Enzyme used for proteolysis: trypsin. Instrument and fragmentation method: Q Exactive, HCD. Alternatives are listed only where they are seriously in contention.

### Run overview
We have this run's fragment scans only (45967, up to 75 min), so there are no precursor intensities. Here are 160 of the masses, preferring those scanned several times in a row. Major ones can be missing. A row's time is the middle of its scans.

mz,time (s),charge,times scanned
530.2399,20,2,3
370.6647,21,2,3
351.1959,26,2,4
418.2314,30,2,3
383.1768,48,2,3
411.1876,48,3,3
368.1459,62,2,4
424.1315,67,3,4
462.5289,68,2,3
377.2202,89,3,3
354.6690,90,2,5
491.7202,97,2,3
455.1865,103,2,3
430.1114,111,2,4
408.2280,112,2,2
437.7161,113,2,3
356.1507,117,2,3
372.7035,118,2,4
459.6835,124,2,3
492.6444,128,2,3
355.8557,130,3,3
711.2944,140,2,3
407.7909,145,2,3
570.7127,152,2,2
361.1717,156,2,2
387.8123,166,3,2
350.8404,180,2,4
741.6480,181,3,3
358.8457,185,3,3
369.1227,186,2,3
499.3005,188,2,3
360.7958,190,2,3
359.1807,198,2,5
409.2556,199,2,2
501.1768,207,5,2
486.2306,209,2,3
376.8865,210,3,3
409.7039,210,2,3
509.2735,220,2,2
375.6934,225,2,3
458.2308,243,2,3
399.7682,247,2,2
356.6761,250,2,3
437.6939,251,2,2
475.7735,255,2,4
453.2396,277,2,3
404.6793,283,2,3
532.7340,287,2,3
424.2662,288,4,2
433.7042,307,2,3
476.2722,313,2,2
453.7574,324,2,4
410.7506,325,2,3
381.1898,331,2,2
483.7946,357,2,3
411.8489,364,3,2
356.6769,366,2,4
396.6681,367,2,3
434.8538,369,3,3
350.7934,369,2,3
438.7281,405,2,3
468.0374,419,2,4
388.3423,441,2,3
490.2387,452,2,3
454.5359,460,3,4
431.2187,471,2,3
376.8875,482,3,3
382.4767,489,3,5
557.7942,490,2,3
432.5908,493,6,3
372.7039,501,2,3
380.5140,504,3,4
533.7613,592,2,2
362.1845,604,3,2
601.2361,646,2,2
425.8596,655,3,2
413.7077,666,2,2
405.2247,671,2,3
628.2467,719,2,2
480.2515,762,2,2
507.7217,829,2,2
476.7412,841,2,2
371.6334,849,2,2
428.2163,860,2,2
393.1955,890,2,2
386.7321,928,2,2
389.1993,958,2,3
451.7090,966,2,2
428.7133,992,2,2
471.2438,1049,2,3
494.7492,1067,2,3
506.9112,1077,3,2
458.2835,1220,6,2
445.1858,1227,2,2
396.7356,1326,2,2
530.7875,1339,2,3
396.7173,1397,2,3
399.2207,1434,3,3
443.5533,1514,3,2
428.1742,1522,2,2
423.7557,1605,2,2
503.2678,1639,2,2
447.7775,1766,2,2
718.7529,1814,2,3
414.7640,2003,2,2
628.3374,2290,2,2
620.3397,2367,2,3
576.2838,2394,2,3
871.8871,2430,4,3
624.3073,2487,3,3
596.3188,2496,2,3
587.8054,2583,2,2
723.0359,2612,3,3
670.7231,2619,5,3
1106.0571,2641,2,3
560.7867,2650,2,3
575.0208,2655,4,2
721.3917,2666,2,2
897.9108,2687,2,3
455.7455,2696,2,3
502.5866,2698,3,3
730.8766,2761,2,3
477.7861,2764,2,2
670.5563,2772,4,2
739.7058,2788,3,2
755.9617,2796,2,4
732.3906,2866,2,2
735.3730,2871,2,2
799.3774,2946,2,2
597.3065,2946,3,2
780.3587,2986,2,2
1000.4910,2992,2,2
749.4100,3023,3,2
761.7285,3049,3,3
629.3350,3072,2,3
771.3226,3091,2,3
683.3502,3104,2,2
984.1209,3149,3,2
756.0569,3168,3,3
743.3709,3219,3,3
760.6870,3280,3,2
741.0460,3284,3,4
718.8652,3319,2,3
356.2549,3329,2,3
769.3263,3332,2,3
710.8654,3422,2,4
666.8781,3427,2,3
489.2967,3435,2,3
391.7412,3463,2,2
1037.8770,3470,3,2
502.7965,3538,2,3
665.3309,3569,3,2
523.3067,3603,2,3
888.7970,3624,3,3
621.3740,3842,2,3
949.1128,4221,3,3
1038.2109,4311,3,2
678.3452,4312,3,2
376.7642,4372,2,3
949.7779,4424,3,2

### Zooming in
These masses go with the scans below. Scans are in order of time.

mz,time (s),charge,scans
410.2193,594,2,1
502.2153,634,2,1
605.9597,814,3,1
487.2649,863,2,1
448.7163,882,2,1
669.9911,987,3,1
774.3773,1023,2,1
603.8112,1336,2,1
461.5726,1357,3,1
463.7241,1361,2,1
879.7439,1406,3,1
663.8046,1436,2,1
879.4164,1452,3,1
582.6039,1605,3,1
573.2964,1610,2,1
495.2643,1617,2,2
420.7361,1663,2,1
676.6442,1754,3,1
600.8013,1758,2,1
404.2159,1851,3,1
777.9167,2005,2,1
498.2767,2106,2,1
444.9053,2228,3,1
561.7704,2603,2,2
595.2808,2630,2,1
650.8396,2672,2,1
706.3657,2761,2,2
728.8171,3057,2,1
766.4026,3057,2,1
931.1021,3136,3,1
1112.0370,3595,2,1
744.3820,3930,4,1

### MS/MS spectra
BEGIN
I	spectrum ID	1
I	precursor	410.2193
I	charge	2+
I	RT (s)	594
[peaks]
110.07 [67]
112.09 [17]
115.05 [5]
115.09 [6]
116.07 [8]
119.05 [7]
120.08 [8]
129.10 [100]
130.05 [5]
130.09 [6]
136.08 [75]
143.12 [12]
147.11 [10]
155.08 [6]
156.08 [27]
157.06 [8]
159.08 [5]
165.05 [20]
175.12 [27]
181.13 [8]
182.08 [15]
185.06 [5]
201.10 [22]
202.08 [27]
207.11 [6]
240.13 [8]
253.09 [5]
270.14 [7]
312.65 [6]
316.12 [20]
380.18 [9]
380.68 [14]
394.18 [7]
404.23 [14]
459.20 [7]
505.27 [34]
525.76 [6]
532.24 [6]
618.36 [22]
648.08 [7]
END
Top hit: SNITQTR
Reliability: 80%
Annotation:
- 175.12: y1
- 404.23: y3
- 505.27: y4
- 618.36: y5
- 202.08: b2
- 185.06: b2-17
- 112.09: imm(R-17)

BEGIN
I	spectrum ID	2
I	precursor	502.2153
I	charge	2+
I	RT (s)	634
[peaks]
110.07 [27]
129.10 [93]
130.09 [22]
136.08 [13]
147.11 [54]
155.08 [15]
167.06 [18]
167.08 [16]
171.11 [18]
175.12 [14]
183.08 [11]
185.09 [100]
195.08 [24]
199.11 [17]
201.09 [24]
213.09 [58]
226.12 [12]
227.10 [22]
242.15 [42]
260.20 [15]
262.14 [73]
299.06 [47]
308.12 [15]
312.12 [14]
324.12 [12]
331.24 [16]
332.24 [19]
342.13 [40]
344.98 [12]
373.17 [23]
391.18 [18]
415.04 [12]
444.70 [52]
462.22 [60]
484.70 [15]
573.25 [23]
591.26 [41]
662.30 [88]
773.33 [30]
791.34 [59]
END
Top hit: DPEAEAEDK
Reliability: 99%
Annotation:
- 147.11: y1
- 262.14: y2
- 391.18: y3
- 462.22: y4
- 591.26: y5
- 662.30: y6
- 791.34: y7
- 444.70: y8^2
- 213.09: b2
- 342.13: b3
- 129.10: y1-18
- 130.09: y1-17
- 373.17: y3-18
- 573.25: y5-18
- 773.33: y7-18
- 195.08: b2-18
- 324.12: b3-18
- 185.09: a2
- 183.08: internal EA-18
- 199.11: internal PE-28
- 201.09: internal EA
- 227.10: internal PE

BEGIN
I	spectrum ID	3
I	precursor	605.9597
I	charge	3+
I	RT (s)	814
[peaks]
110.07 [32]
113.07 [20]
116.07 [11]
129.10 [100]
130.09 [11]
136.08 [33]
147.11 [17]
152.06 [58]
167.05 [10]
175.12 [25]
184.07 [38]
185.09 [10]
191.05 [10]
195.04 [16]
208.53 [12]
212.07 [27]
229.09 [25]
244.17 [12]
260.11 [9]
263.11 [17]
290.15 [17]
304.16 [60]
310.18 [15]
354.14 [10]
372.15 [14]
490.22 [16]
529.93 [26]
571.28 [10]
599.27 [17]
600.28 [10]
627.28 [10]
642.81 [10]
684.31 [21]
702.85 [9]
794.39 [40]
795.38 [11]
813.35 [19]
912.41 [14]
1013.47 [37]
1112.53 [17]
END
Top hit: NNPSYKVTVEGHADER
Reliability: 99%
Annotation:
- 175.12: y1
- 304.16: y2
- 490.22: y4
- 627.28: y5
- 684.31: y6
- 813.35: y7
- 912.41: y8
- 1013.47: y9
- 1112.53: y10
- 794.39: y14^2
- 529.93: y14^3
- 229.09: b2
- 212.07: b2-17
- 600.28: prec-17^3
- 185.09: internal PS
- 110.07: imm(H)
- 136.08: imm(Y)

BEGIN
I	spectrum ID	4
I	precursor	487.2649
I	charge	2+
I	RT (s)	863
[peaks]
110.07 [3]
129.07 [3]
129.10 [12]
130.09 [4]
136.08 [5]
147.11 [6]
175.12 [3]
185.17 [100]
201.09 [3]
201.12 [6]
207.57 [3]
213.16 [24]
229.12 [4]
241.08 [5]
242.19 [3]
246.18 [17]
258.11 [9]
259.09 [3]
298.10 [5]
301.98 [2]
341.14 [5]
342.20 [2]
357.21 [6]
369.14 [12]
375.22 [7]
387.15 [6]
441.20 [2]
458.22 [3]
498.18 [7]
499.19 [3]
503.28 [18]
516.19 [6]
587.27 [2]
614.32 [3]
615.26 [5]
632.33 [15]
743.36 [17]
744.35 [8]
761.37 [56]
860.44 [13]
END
Top hit: LVEEGAEVK
Reliability: 99%
Annotation:
- 147.11: y1
- 246.18: y2
- 375.22: y3
- 503.28: y5
- 632.33: y6
- 761.37: y7
- 860.44: y8
- 213.16: b2
- 342.20: b3
- 129.10: y1-18
- 130.09: y1-17
- 357.21: y3-18
- 614.32: y6-18
- 743.36: y7-18
- 185.17: a2
- 129.07: internal GA
- 201.09: internal AE
- 201.12: internal VE-28
- 229.12: internal VE
- 241.08: internal EE-18
- 258.11: internal EGA
- 259.09: internal EE
- 387.15: internal EEGA

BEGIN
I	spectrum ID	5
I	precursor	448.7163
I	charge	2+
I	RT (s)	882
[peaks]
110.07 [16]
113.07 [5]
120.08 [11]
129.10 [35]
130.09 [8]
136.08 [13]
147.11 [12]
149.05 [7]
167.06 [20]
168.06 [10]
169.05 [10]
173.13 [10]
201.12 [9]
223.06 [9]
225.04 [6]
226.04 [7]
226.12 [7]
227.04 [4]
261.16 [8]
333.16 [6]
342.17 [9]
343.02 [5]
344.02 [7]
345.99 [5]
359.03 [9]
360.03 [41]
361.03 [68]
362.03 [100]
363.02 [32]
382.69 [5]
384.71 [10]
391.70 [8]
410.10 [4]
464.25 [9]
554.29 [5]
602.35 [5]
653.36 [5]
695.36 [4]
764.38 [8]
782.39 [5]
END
Top hit: M[Oxidation]M[Oxidation]DLINK
Reliability: 90%
Annotation:
- 147.11: y1
- 261.16: y2
- 602.35: y5
- 410.10: b3
- 129.10: y1-18
- 130.09: y1-17

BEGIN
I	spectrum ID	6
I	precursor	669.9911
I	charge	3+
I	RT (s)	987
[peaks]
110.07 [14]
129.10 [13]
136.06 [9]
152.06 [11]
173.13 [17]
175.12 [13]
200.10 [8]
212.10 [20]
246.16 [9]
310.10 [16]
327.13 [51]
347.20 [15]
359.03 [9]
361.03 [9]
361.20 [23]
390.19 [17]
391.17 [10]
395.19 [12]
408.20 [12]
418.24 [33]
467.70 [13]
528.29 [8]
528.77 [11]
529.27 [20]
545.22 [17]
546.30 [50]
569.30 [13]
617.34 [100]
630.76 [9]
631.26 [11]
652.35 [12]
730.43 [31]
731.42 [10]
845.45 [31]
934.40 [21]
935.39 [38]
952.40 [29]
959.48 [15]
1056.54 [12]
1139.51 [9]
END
Top hit: QAAHPTGSSDPNDLAQATAR
Reliability: 99%
Annotation:
- 175.12: y1
- 246.16: y2
- 347.20: y3
- 418.24: y4
- 546.30: y5
- 617.34: y6
- 730.43: y7
- 845.45: y8
- 959.48: y9
- 1056.54: y10
- 528.77: y10^2
- 200.10: b2
- 408.20: b4
- 952.40: b10
- 528.29: y5-18
- 529.27: y5-17
- 390.19: b4-18
- 391.17: b4-17
- 934.40: b10-18
- 935.39: b10-17
- 467.70: b10-18^2
- 630.76: b13-18^2
- 631.26: b13-17^2
- 212.10: internal PN
- 327.13: internal DPN
- 545.22: internal PTGSSD
- 110.07: imm(H)

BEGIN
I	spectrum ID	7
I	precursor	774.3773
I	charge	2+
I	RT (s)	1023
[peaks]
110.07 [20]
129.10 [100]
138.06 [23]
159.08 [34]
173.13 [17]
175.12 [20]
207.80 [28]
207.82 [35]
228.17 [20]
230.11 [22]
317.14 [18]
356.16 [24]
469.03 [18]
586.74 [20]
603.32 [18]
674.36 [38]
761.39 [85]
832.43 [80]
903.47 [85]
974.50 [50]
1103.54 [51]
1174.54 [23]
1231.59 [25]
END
Top hit: SAASGAEAAASASAAAQR
Reliability: 99%
Annotation:
- 175.12: y1
- 603.32: y6
- 674.36: y7
- 761.39: y8
- 832.43: y9
- 903.47: y10
- 974.50: y11
- 1103.54: y12
- 1231.59: y14
- 159.08: b2
- 230.11: b3
- 317.14: b4
- 1174.54: b15
- 356.16: b5-18

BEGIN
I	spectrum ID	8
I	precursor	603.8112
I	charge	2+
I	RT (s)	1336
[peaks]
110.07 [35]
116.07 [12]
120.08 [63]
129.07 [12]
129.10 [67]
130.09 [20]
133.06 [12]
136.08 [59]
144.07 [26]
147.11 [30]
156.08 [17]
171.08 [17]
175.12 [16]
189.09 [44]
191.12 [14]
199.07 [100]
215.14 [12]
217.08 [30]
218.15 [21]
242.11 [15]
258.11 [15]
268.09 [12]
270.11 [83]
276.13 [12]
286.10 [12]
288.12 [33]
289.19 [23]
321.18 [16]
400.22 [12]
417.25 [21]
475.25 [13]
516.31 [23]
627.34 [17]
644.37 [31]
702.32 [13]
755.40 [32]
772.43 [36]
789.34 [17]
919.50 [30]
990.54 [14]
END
Top hit: DTAFQQVQAAK
Reliability: 99%
Annotation:
- 147.11: y1
- 218.15: y2
- 289.19: y3
- 417.25: y4
- 516.31: y5
- 644.37: y6
- 772.43: y7
- 919.50: y8
- 990.54: y9
- 217.08: b2
- 288.12: b3
- 129.10: y1-18
- 130.09: y1-17
- 400.22: y4-17
- 627.34: y6-17
- 755.40: y7-17
- 199.07: b2-18
- 270.11: b3-18
- 189.09: a2
- 276.13: internal FQ
- 120.08: imm(F)

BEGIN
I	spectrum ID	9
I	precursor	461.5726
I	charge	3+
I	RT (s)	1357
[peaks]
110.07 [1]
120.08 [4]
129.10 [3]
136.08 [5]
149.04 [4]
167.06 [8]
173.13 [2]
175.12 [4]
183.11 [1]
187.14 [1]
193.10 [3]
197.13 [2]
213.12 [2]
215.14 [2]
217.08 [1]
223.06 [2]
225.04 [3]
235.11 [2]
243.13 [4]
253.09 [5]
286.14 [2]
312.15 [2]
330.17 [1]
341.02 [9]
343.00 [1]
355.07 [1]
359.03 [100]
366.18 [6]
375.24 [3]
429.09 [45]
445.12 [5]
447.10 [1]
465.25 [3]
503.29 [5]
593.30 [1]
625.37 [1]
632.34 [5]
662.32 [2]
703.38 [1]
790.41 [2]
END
Top hit: DHIVQSAEQSLR
Reliability: 99%
Annotation:
- 175.12: y1
- 375.24: y3
- 503.29: y4
- 632.34: y5
- 790.41: y7
- 253.09: b2
- 366.18: b3
- 465.25: b4
- 593.30: b5
- 662.32: b6-18
- 110.07: imm(H)

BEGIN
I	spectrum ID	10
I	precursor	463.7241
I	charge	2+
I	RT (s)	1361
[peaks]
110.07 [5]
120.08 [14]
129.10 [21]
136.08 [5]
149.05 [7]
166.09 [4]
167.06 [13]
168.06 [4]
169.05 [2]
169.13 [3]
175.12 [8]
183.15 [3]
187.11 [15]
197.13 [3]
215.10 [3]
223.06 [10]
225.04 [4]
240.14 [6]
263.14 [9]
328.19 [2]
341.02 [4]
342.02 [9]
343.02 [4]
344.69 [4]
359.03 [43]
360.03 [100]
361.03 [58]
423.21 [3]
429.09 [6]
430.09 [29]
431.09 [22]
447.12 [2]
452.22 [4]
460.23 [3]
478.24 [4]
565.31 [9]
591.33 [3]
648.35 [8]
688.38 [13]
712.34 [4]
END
Top hit: DVM[Oxidation]LNYR
Reliability: 90%
Annotation:
- 175.12: y1
- 452.22: y3
- 565.31: y4
- 712.34: y5
- 215.10: b2
- 648.35: y5-64
- 187.11: a2
- 136.08: imm(Y)

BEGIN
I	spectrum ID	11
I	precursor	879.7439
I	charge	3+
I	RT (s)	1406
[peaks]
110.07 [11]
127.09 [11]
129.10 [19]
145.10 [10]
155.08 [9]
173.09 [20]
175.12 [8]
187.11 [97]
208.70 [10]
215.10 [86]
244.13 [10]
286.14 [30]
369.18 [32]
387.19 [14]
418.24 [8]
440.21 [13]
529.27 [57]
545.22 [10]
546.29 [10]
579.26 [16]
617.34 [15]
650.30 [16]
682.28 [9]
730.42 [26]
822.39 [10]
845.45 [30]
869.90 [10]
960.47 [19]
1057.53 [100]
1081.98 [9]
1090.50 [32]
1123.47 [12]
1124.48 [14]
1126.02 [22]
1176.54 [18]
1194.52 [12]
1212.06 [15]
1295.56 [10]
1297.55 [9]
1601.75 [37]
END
Relative to scan 6, the neutral mass is about 629.26 Da heavier. Recurring here: that scan's y1, y4, y5, y6, y7 and y8.
Top hit: DVATAGNQAAHPTGSSDPN[Deamidated]DLAQATAR
Reliability: 98%
Annotation:
- 175.12: y1
- 418.24: y4
- 546.29: y5
- 617.34: y6
- 730.42: y7
- 845.45: y8
- 960.47: y9
- 1057.53: y10
- 529.27: y10^2
- 1601.75: y16
- 869.90: y17^2
- 1090.50: y22^2
- 1126.02: y23^2
- 1176.54: y24^2
- 1212.06: y25^2
- 215.10: b2
- 286.14: b3
- 387.19: b4
- 1081.98: y22-17^2
- 369.18: b4-18
- 440.21: b5-18
- 187.11: a2
- 145.10: internal AT-28
- 155.08: internal AT-18
- 173.09: internal AT
- 244.13: internal ATA
- 545.22: internal PTGSSD
- 110.07: imm(H)

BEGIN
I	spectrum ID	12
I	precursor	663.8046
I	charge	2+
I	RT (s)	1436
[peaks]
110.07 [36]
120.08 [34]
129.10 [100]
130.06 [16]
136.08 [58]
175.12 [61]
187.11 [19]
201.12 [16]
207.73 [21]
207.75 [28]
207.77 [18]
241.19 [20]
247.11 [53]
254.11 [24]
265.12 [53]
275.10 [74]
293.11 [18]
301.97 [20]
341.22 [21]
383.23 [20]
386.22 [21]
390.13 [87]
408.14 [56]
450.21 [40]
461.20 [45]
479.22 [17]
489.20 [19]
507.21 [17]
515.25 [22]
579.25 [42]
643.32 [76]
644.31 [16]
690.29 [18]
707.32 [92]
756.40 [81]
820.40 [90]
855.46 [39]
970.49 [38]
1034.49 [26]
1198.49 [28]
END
Top hit: EYDVIQEGM[Oxidation]AR
Reliability: 99%
Annotation:
- 175.12: y1
- 450.21: y4
- 579.25: y5
- 707.32: y6
- 820.40: y7
- 1034.49: y9
- 293.11: b2
- 408.14: b3
- 507.21: b4
- 515.25: y5-64
- 643.32: y6-64
- 690.29: y6-17
- 756.40: y7-64
- 855.46: y8-64
- 970.49: y9-64
- 275.10: b2-18
- 390.13: b3-18
- 489.20: b4-18
- 265.12: a2
- 479.22: a4
- 341.22: internal VIQ
- 136.08: imm(Y)

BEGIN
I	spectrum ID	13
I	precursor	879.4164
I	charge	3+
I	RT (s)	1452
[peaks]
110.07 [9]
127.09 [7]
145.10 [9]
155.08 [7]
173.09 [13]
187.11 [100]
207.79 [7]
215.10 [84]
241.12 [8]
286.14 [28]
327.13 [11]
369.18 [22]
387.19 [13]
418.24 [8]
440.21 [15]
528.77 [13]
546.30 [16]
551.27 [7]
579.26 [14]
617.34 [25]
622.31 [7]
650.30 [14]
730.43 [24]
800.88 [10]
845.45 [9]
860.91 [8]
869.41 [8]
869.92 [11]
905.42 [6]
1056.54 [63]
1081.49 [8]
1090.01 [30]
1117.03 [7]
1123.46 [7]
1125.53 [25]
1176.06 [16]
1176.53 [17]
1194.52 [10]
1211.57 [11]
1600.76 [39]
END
Relative to scan 11, the neutral mass is about 0.98 Da lighter. The peaks in common include scan 11's b2, b3, b4, y4, y5, y6, y7 and y8. Moved by the same mass, divided by the ion's charge: that scan's y10 to 1056.54, y10^2 to 528.77, y16 to 1600.76, y17^2 to 869.41, y22^2 to 1090.01.
Top hit: DVATAGNQAAHPTGSSDPNDLAQATAR
Reliability: 90%
Annotation:
- 418.24: y4
- 546.30: y5
- 617.34: y6
- 730.43: y7
- 845.45: y8
- 1056.54: y10
- 528.77: y10^2
- 1600.76: y16
- 800.88: y16^2
- 869.41: y17^2
- 1090.01: y22^2
- 1125.53: y23^2
- 1176.06: y24^2
- 1211.57: y25^2
- 215.10: b2
- 286.14: b3
- 387.19: b4
- 860.91: y17-17^2
- 1081.49: y22-17^2
- 1117.03: y23-17^2
- 369.18: b4-18
- 440.21: b5-18
- 187.11: a2
- 145.10: internal AT-28
- 155.08: internal AT-18
- 173.09: internal AT
- 327.13: internal DPN
- 110.07: imm(H)
- 869.92: y17^2 iso1

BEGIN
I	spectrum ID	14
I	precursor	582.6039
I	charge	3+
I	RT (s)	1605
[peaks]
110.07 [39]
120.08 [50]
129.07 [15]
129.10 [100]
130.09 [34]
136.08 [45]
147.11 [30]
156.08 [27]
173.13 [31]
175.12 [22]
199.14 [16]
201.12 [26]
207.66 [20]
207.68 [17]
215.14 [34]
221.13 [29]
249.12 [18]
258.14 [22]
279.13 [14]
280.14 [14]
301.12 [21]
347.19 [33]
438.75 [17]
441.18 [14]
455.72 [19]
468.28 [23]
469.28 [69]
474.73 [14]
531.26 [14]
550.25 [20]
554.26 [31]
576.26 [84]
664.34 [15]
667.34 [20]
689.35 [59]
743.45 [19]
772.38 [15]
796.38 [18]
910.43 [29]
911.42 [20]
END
Top hit: LSSHEIENM[Oxidation]INDAEK
Reliability: 99%
Annotation:
- 147.11: y1
- 347.19: y3
- 576.26: y5
- 689.35: y6
- 201.12: b2
- 554.26: b5
- 667.34: b6
- 796.38: b7
- 910.43: b8
- 455.72: b8^2
- 129.10: y1-18
- 130.09: y1-17
- 258.14: y2-18
- 772.38: y7-64
- 173.13: a2
- 301.12: internal NDA
- 441.18: internal SSHE
- 110.07: imm(H)

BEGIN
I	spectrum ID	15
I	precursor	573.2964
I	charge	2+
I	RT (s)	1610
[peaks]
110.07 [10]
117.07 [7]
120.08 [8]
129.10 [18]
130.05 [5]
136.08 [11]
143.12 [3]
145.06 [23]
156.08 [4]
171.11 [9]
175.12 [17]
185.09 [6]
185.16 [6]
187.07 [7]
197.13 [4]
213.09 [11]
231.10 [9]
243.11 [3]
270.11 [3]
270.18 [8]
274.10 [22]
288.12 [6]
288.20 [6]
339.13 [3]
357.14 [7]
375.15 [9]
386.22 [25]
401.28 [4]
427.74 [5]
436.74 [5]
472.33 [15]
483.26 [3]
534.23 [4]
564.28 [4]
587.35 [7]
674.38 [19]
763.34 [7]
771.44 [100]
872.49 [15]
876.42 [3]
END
Top hit: SGETPSDALLR
Reliability: 99%
Annotation:
- 175.12: y1
- 288.20: y2
- 401.28: y3
- 472.33: y4
- 587.35: y5
- 674.38: y6
- 771.44: y7
- 386.22: y7^2
- 872.49: y8
- 436.74: y8^2
- 145.06: b2
- 274.10: b3
- 375.15: b4
- 427.74: y8-18^2
- 357.14: b4-18
- 117.07: a2
- 564.28: prec-18^2
- 185.09: internal PS
- 187.07: internal GE
- 213.09: internal ET-18
- 231.10: internal ET
- 270.11: internal GET-18
- 288.12: internal GET

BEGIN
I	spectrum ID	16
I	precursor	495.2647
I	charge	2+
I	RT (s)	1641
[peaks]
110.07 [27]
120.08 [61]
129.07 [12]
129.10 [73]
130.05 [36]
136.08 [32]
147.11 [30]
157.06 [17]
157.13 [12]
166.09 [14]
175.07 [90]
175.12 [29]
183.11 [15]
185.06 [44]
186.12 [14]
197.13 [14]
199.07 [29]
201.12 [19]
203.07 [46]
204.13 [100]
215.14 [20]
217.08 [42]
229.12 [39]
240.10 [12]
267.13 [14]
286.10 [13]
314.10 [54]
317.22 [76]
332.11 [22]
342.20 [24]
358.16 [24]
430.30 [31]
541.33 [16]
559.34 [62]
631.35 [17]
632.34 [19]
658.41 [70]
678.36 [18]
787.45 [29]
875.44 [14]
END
Top hit: DSEVEIIGK
Reliability: 99%
Annotation:
- 147.11: y1
- 204.13: y2
- 317.22: y3
- 430.30: y4
- 559.34: y5
- 658.41: y6
- 787.45: y7
- 203.07: b2
- 332.11: b3
- 129.10: y1-18
- 186.12: y2-18
- 541.33: y5-18
- 185.06: b2-18
- 314.10: b3-18
- 175.07: a2
- 199.07: internal SE-18
- 201.12: internal EV-28
- 217.08: internal SE
- 229.12: internal EV
- 342.20: internal VEI
- 358.16: internal EVE

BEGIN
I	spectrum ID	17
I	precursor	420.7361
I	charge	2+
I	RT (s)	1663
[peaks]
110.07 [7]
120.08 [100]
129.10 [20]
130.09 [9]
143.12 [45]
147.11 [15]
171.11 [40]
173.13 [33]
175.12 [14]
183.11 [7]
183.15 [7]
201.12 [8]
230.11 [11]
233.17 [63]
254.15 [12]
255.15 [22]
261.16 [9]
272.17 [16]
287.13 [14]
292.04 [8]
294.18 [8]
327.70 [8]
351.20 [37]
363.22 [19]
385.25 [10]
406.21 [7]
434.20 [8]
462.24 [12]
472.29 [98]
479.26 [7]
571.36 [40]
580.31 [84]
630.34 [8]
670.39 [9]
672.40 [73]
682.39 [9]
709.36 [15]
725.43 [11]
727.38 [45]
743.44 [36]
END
Top hit: LFTQGFK
Reliability: 99%
Annotation:
- 147.11: y1
- 294.18: y2
- 351.20: y3
- 479.26: y4
- 580.31: y5
- 727.38: y6
- 261.16: b2
- 129.10: y1-18
- 130.09: y1-17
- 462.24: y4-17
- 709.36: y6-18
- 233.17: a2
- 230.11: internal TQ
- 287.13: internal TQG
- 434.20: internal FTQG
- 120.08: imm(F)

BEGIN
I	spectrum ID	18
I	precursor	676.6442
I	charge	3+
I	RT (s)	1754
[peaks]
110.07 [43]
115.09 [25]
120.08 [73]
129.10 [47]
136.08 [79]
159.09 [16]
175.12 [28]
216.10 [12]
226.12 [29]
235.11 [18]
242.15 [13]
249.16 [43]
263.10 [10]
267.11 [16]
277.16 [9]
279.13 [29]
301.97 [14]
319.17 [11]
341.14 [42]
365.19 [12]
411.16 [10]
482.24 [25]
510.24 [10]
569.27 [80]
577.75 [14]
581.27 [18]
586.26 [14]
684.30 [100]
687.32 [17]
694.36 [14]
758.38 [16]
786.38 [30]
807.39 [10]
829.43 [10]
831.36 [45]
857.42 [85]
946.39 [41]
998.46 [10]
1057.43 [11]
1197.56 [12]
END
Top hit: YLSEHGVAPQDFN[Deamidated]SYGSR
Reliability: 99%
Annotation:
- 175.12: y1
- 319.17: y3
- 482.24: y4
- 569.27: y5
- 684.30: y6
- 831.36: y7
- 946.39: y8
- 586.26: y10^2
- 277.16: b2
- 687.32: b6
- 786.38: b7
- 857.42: b8
- 1197.56: b11
- 1057.43: y9-17
- 577.75: y10-17^2
- 249.16: a2
- 829.43: a8
- 226.12: internal PQ
- 235.11: internal DF-28
- 263.10: internal DF
- 267.11: internal EH
- 341.14: internal PQD
- 365.19: internal HGVA
- 411.16: internal SEHG
- 110.07: imm(H)
- 120.08: imm(F)
- 136.08: imm(Y)

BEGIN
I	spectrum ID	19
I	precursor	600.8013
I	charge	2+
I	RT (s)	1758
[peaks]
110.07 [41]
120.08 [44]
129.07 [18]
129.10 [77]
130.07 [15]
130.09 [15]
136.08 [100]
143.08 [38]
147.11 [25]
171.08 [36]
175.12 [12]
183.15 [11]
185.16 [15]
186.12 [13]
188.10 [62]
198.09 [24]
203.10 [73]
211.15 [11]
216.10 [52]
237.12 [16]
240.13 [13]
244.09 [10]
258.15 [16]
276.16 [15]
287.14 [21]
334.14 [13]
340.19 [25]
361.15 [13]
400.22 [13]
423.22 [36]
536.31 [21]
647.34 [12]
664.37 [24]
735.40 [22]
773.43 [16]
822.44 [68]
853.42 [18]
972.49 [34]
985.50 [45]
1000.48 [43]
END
Top hit: NTYSAQLFEK
Reliability: 99%
Annotation:
- 147.11: y1
- 276.16: y2
- 423.22: y3
- 536.31: y4
- 664.37: y5
- 735.40: y6
- 822.44: y7
- 985.50: y8
- 216.10: b2
- 129.10: y1-18
- 130.09: y1-17
- 258.15: y2-18
- 647.34: y5-17
- 198.09: b2-18
- 361.15: b3-18
- 188.10: a2
- 287.14: internal SAQ
- 400.22: internal SAQL
- 120.08: imm(F)
- 136.08: imm(Y)

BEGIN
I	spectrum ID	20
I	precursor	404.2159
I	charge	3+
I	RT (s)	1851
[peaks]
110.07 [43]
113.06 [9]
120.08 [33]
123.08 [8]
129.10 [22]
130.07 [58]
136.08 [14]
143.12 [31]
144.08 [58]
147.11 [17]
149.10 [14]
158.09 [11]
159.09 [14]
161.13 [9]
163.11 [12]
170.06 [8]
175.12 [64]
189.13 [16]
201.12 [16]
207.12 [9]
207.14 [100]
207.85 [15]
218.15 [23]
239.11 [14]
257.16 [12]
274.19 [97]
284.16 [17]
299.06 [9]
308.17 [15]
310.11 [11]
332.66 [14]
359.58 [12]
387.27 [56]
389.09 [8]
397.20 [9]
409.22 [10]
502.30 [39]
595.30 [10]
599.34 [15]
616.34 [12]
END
Top hit: GIHTWNDLVR
Reliability: 99%
Annotation:
- 175.12: y1
- 274.19: y2
- 387.27: y3
- 502.30: y4
- 616.34: y5
- 308.17: b3
- 409.22: b4
- 595.30: b5
- 158.09: y1-17
- 257.16: y2-17
- 143.12: a2
- 239.11: internal HT
- 110.07: imm(H)
- 159.09: imm(W)

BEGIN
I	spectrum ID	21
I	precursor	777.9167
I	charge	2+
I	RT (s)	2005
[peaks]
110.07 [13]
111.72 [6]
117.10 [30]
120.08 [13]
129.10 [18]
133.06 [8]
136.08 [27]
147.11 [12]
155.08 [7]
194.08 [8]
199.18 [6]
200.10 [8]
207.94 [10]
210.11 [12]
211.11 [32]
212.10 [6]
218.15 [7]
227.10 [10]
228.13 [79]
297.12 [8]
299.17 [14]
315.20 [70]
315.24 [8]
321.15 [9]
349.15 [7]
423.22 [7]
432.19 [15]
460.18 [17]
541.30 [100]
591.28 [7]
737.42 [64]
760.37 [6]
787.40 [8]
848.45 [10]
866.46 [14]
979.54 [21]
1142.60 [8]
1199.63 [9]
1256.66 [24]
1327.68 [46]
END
Top hit: VQAGGYLEPVPEPAK
Reliability: 99%
Annotation:
- 147.11: y1
- 218.15: y2
- 315.20: y3
- 541.30: y5
- 737.42: y7
- 866.46: y8
- 979.54: y9
- 1142.60: y10
- 1199.63: y11
- 1256.66: y12
- 1327.68: y13
- 228.13: b2
- 299.17: b3
- 129.10: y1-18
- 848.45: y8-18
- 211.11: b2-17
- 200.10: internal QA
- 227.10: internal EP
- 423.22: internal EPVP
- 136.08: imm(Y)

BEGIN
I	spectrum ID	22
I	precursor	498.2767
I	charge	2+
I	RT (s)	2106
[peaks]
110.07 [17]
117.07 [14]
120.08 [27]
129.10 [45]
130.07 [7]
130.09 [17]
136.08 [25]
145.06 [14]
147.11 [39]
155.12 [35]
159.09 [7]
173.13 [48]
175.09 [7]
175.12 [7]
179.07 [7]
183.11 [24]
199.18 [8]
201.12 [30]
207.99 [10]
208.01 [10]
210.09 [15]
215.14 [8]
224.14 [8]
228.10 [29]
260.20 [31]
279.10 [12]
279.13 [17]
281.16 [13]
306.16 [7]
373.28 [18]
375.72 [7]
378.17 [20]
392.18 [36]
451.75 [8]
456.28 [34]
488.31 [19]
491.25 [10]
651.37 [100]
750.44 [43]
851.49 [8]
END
Top hit: GSTVYDIIK
Reliability: 99%
Annotation:
- 147.11: y1
- 260.20: y2
- 373.28: y3
- 488.31: y4
- 651.37: y5
- 750.44: y6
- 375.72: y6^2
- 851.49: y7
- 145.06: b2
- 129.10: y1-18
- 130.09: y1-17
- 228.10: b3-18
- 117.07: a2
- 173.13: internal TV-28
- 183.11: internal TV-18
- 201.12: internal TV
- 279.10: internal YD
- 378.17: internal VYD
- 392.18: internal YDI
- 491.25: internal VYDI
- 136.08: imm(Y)

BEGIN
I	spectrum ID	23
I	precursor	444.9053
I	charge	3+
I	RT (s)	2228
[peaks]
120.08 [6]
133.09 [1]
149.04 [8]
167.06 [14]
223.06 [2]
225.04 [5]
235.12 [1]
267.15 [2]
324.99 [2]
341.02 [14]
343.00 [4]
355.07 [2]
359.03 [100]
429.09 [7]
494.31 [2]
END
Top hit: FFLGTDSAPHLK
Reliability: 55%
Annotation:
- 494.31: y4
- 267.15: a2
- 120.08: imm(F)

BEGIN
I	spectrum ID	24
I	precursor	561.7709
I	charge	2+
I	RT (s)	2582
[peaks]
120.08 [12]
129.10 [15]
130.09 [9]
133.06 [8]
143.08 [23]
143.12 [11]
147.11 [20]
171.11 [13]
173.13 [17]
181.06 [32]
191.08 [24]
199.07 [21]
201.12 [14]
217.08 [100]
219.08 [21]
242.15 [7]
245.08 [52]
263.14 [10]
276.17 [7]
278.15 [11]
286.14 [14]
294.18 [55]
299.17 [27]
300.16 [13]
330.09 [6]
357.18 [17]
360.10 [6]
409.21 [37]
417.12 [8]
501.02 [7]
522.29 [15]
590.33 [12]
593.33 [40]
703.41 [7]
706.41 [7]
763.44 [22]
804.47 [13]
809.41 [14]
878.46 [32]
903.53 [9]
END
Top hit: DEDGLAIDFK
Reliability: 99%
Annotation:
- 147.11: y1
- 294.18: y2
- 409.21: y3
- 522.29: y4
- 593.33: y5
- 706.41: y6
- 763.44: y7
- 878.46: y8
- 245.08: b2
- 360.10: b3
- 417.12: b4
- 129.10: y1-18
- 130.09: y1-17
- 276.17: y2-18
- 217.08: a2
- 143.12: internal GL-28
- 171.11: internal GL
- 242.15: internal GLA
- 286.14: internal DGL
- 300.16: internal AID
- 357.18: internal DGLA
- 120.08: imm(F)

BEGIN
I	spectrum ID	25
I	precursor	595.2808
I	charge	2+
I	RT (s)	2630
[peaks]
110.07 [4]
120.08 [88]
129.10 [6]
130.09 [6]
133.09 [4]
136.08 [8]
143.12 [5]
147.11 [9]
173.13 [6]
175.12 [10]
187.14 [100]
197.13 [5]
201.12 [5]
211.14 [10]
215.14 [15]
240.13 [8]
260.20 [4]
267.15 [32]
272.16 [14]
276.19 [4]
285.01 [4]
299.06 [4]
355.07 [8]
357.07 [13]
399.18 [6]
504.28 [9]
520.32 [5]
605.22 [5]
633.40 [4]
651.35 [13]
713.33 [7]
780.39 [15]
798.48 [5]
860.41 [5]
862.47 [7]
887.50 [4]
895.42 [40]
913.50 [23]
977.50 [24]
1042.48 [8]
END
Top hit: FFDEFTVER
Reliability: 99%
Annotation:
- 175.12: y1
- 504.28: y4
- 651.35: y5
- 780.39: y6
- 895.42: y7
- 1042.48: y8
- 267.15: a2
- 120.08: imm(F)

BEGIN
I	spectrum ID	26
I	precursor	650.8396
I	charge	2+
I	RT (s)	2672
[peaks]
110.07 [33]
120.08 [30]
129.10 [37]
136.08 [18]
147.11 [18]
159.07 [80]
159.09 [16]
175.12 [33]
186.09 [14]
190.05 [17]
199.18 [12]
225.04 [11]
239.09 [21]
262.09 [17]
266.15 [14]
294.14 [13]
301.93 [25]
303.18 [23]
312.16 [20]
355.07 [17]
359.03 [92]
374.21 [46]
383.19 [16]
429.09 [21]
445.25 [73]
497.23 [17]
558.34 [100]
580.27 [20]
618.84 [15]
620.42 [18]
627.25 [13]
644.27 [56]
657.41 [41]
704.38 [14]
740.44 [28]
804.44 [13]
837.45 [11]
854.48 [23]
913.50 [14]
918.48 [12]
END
Top hit: [Gln->pyro-Glu]-QSLANM[Oxidation]VLAAQR
Reliability: 99%
Annotation:
- 175.12: y1
- 303.18: y2
- 374.21: y3
- 445.25: y4
- 558.34: y5
- 657.41: y6
- 804.44: y7
- 918.48: y8
- 312.16: b3
- 383.19: b4
- 497.23: b5
- 644.27: b6
- 740.44: y7-64
- 294.14: b3-18
- 580.27: b6-64
- 627.25: b6-17
- 618.84: prec-64^2
- 186.09: internal AN
- 262.09: internal NM[Oxidation]

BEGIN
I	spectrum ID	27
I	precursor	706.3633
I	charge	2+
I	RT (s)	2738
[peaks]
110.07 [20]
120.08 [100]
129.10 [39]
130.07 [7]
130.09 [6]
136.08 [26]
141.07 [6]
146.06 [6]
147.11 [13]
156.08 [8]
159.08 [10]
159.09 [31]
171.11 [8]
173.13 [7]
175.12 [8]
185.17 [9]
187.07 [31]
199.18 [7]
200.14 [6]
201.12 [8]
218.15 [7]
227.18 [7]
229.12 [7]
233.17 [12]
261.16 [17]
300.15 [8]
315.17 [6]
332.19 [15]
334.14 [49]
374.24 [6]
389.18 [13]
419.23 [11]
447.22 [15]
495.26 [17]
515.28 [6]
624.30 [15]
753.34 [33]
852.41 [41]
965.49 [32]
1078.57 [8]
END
Top hit: GEFLLVEEYNAK
Reliability: 99%
Annotation:
- 147.11: y1
- 218.15: y2
- 332.19: y3
- 495.26: y4
- 624.30: y5
- 753.34: y6
- 852.41: y7
- 965.49: y8
- 1078.57: y9
- 187.07: b2
- 334.14: b3
- 447.22: b4
- 129.10: y1-18
- 130.09: y1-17
- 200.14: y2-18
- 201.12: y2-17
- 315.17: y3-17
- 159.08: a2
- 419.23: a4
- 199.18: internal LL-28
- 227.18: internal LL
- 229.12: internal VE
- 233.17: internal FL-28
- 261.16: internal FL
- 374.24: internal FLL
- 120.08: imm(F)
- 136.08: imm(Y)

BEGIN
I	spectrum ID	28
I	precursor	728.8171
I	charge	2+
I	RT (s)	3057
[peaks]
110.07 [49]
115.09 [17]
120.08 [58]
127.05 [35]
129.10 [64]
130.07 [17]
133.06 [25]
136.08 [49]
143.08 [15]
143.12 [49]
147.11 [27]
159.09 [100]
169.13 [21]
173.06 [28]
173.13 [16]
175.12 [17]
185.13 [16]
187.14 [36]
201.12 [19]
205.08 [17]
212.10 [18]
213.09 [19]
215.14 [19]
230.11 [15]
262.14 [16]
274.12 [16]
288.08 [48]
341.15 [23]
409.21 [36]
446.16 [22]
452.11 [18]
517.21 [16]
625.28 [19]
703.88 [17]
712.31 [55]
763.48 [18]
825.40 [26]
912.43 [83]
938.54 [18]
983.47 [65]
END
Top hit: N[Deamidated]GDWASISSEFDK
Reliability: 98%
Annotation:
- 147.11: y1
- 262.14: y2
- 409.21: y3
- 625.28: y5
- 712.31: y6
- 825.40: y7
- 912.43: y8
- 983.47: y9
- 173.06: b2
- 288.08: b3
- 129.10: y1-18
- 173.13: internal SI-28
- 201.12: internal SI
- 120.08: imm(F)
- 159.09: imm(W)

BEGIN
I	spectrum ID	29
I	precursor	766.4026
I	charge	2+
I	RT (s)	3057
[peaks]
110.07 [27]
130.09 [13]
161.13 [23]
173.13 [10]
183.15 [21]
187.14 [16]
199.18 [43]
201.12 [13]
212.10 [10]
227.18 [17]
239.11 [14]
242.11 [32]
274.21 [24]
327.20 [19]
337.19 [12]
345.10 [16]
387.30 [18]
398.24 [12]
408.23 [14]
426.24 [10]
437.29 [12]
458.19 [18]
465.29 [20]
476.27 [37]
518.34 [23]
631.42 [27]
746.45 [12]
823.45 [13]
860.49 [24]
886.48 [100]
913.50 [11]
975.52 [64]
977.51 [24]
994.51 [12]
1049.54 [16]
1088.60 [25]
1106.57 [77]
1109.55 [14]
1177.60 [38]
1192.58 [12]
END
Top hit: SGPLAGYPVVDMGIR
Reliability: 90%
Annotation:
- 476.27: y4
- 886.48: y8
- 1049.54: y9
- 1106.57: y10
- 1177.60: y11
- 242.11: b3
- 426.24: b5
- 337.19: b4-18
- 408.23: b5-18
- 398.24: a5

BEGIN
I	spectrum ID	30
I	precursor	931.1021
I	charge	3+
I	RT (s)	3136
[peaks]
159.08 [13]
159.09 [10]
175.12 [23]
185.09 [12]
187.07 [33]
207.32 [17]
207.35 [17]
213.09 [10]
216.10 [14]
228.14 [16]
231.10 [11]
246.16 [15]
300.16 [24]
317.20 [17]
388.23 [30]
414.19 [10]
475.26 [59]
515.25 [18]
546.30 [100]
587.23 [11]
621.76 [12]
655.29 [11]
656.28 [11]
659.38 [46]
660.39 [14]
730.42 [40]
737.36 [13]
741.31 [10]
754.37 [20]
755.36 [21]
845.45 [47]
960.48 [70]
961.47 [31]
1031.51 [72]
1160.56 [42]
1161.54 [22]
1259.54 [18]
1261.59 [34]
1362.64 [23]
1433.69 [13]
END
Top hit: DALNTGTVGDGEEVATTEADDAIASAAAR
Reliability: 99%
Annotation:
- 175.12: y1
- 246.16: y2
- 317.20: y3
- 388.23: y4
- 475.26: y5
- 546.30: y6
- 659.38: y7
- 730.42: y8
- 845.45: y9
- 960.48: y10
- 1031.51: y11
- 1160.56: y12
- 1261.59: y13
- 1362.64: y14
- 1433.69: y15
- 187.07: b2
- 300.16: b3
- 414.19: b4
- 515.25: b5
- 1259.54: b13
- 754.37: b8-18
- 755.36: b8-17
- 159.08: a2
- 213.09: internal TE-18
- 216.10: internal NT
- 228.14: internal LN
- 231.10: internal TE

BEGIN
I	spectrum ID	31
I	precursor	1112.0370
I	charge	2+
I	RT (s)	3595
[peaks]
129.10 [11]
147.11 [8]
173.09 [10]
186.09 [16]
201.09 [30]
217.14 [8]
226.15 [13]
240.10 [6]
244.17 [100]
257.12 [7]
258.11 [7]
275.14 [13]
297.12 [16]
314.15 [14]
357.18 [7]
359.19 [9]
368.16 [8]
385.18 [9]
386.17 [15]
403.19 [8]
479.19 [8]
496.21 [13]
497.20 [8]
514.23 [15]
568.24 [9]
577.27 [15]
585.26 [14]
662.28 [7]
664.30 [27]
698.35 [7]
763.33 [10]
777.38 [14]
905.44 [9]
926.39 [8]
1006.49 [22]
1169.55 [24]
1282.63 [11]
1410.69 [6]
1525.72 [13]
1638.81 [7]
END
Top hit: AEGQQALDQLYTQLSSMDPK
Reliability: 85%
Other possibilities: AEGQQALDQLYTQLSAM[Oxidation]DPK (10%)
The evidence is split between these peptides.
Annotation for the leading candidate:
- 147.11: y1
- 244.17: y2
- 359.19: y3
- 577.27: y5
- 664.30: y6
- 777.38: y7
- 905.44: y8
- 1006.49: y9
- 1169.55: y10
- 1282.63: y11
- 1410.69: y12
- 1525.72: y13
- 1638.81: y14
- 201.09: b2
- 258.11: b3
- 386.17: b4
- 514.23: b5
- 585.26: b6
- 698.35: b7
- 129.10: y1-18
- 226.15: y2-18
- 240.10: b3-18
- 368.16: b4-18
- 496.21: b5-18
- 497.20: b5-17
- 568.24: b6-17
- 173.09: a2
- 186.09: internal GQ
- 257.12: internal QQ
- 314.15: internal GQQ
- 357.18: internal LDQ
- 385.18: internal GQQA

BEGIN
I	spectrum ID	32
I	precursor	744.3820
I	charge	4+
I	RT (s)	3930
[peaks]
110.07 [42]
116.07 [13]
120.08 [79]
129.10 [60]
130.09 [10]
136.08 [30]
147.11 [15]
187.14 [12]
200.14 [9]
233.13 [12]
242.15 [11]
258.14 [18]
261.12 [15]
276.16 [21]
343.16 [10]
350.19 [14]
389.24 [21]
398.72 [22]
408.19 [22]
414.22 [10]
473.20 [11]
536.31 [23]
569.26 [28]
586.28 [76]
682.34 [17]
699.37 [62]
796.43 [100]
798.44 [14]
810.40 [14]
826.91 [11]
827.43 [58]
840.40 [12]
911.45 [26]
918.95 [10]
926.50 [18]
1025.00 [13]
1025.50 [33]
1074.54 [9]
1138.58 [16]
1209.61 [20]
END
Top hit: KDDNLLQVAM[Oxidation]ELEHIALNDPYFIEK
Reliability: 99%
Annotation:
- 147.11: y1
- 276.16: y2
- 389.24: y3
- 536.31: y4
- 796.43: y6
- 398.72: y6^2
- 911.45: y7
- 1025.50: y8
- 1138.58: y9
- 1209.61: y10
- 1025.00: y17^2
- 1074.54: y18^2
- 473.20: b4
- 586.28: b5
- 699.37: b6
- 350.19: b6^2
- 827.43: b7
- 414.22: b7^2
- 926.50: b8
- 918.95: b16^2
- 129.10: y1-18
- 130.09: y1-17
- 258.14: y2-18
- 569.26: b5-17
- 682.34: b6-17
- 810.40: b7-17
- 233.13: internal PY-28
- 242.15: internal LQ
- 261.12: internal PY
- 343.16: internal DNL
- 408.19: internal PYF
- 110.07: imm(H)
- 120.08: imm(F)
- 136.08: imm(Y)

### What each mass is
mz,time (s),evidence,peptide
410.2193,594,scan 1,SNITQTR (uncertain)
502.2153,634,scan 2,DPEAEAEDK
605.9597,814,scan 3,NNPSYKVTVEGHADER
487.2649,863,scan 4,LVEEGAEVK
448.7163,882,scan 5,M[Oxidation]M[Oxidation]DLINK
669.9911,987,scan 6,QAAHPTGSSDPNDLAQATAR
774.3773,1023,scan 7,SAASGAEAAASASAAAQR
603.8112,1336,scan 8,DTAFQQVQAAK
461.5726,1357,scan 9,DHIVQSAEQSLR
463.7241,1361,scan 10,DVM[Oxidation]LNYR
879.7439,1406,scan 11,DVATAGNQAAHPTGSSDPN[Deamidated]DLAQATAR
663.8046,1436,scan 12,EYDVIQEGM[Oxidation]AR
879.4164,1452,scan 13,DVATAGNQAAHPTGSSDPNDLAQATAR
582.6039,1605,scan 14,LSSHEIENM[Oxidation]INDAEK
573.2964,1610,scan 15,SGETPSDALLR
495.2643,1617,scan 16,DSEVEIIGK
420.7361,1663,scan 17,LFTQGFK
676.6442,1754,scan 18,YLSEHGVAPQDFN[Deamidated]SYGSR
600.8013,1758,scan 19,NTYSAQLFEK
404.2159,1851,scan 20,GIHTWNDLVR
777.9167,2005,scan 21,VQAGGYLEPVPEPAK
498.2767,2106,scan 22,GSTVYDIIK
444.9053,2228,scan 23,FFLGTDSAPHLK (uncertain)
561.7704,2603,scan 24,DEDGLAIDFK
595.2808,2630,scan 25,FFDEFTVER
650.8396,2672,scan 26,[Gln->pyro-Glu]-QSLANM[Oxidation]VLAAQR
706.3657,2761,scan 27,GEFLLVEEYNAK
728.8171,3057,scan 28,N[Deamidated]GDWASISSEFDK
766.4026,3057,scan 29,SGPLAGYPVVDMGIR
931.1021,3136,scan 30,DALNTGTVGDGEEVATTEADDAIASAAAR
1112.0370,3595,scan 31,AEGQQALDQLYTQLSSMDPK
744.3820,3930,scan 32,KDDNLLQVAM[Oxidation]ELEHIALNDPYFIEK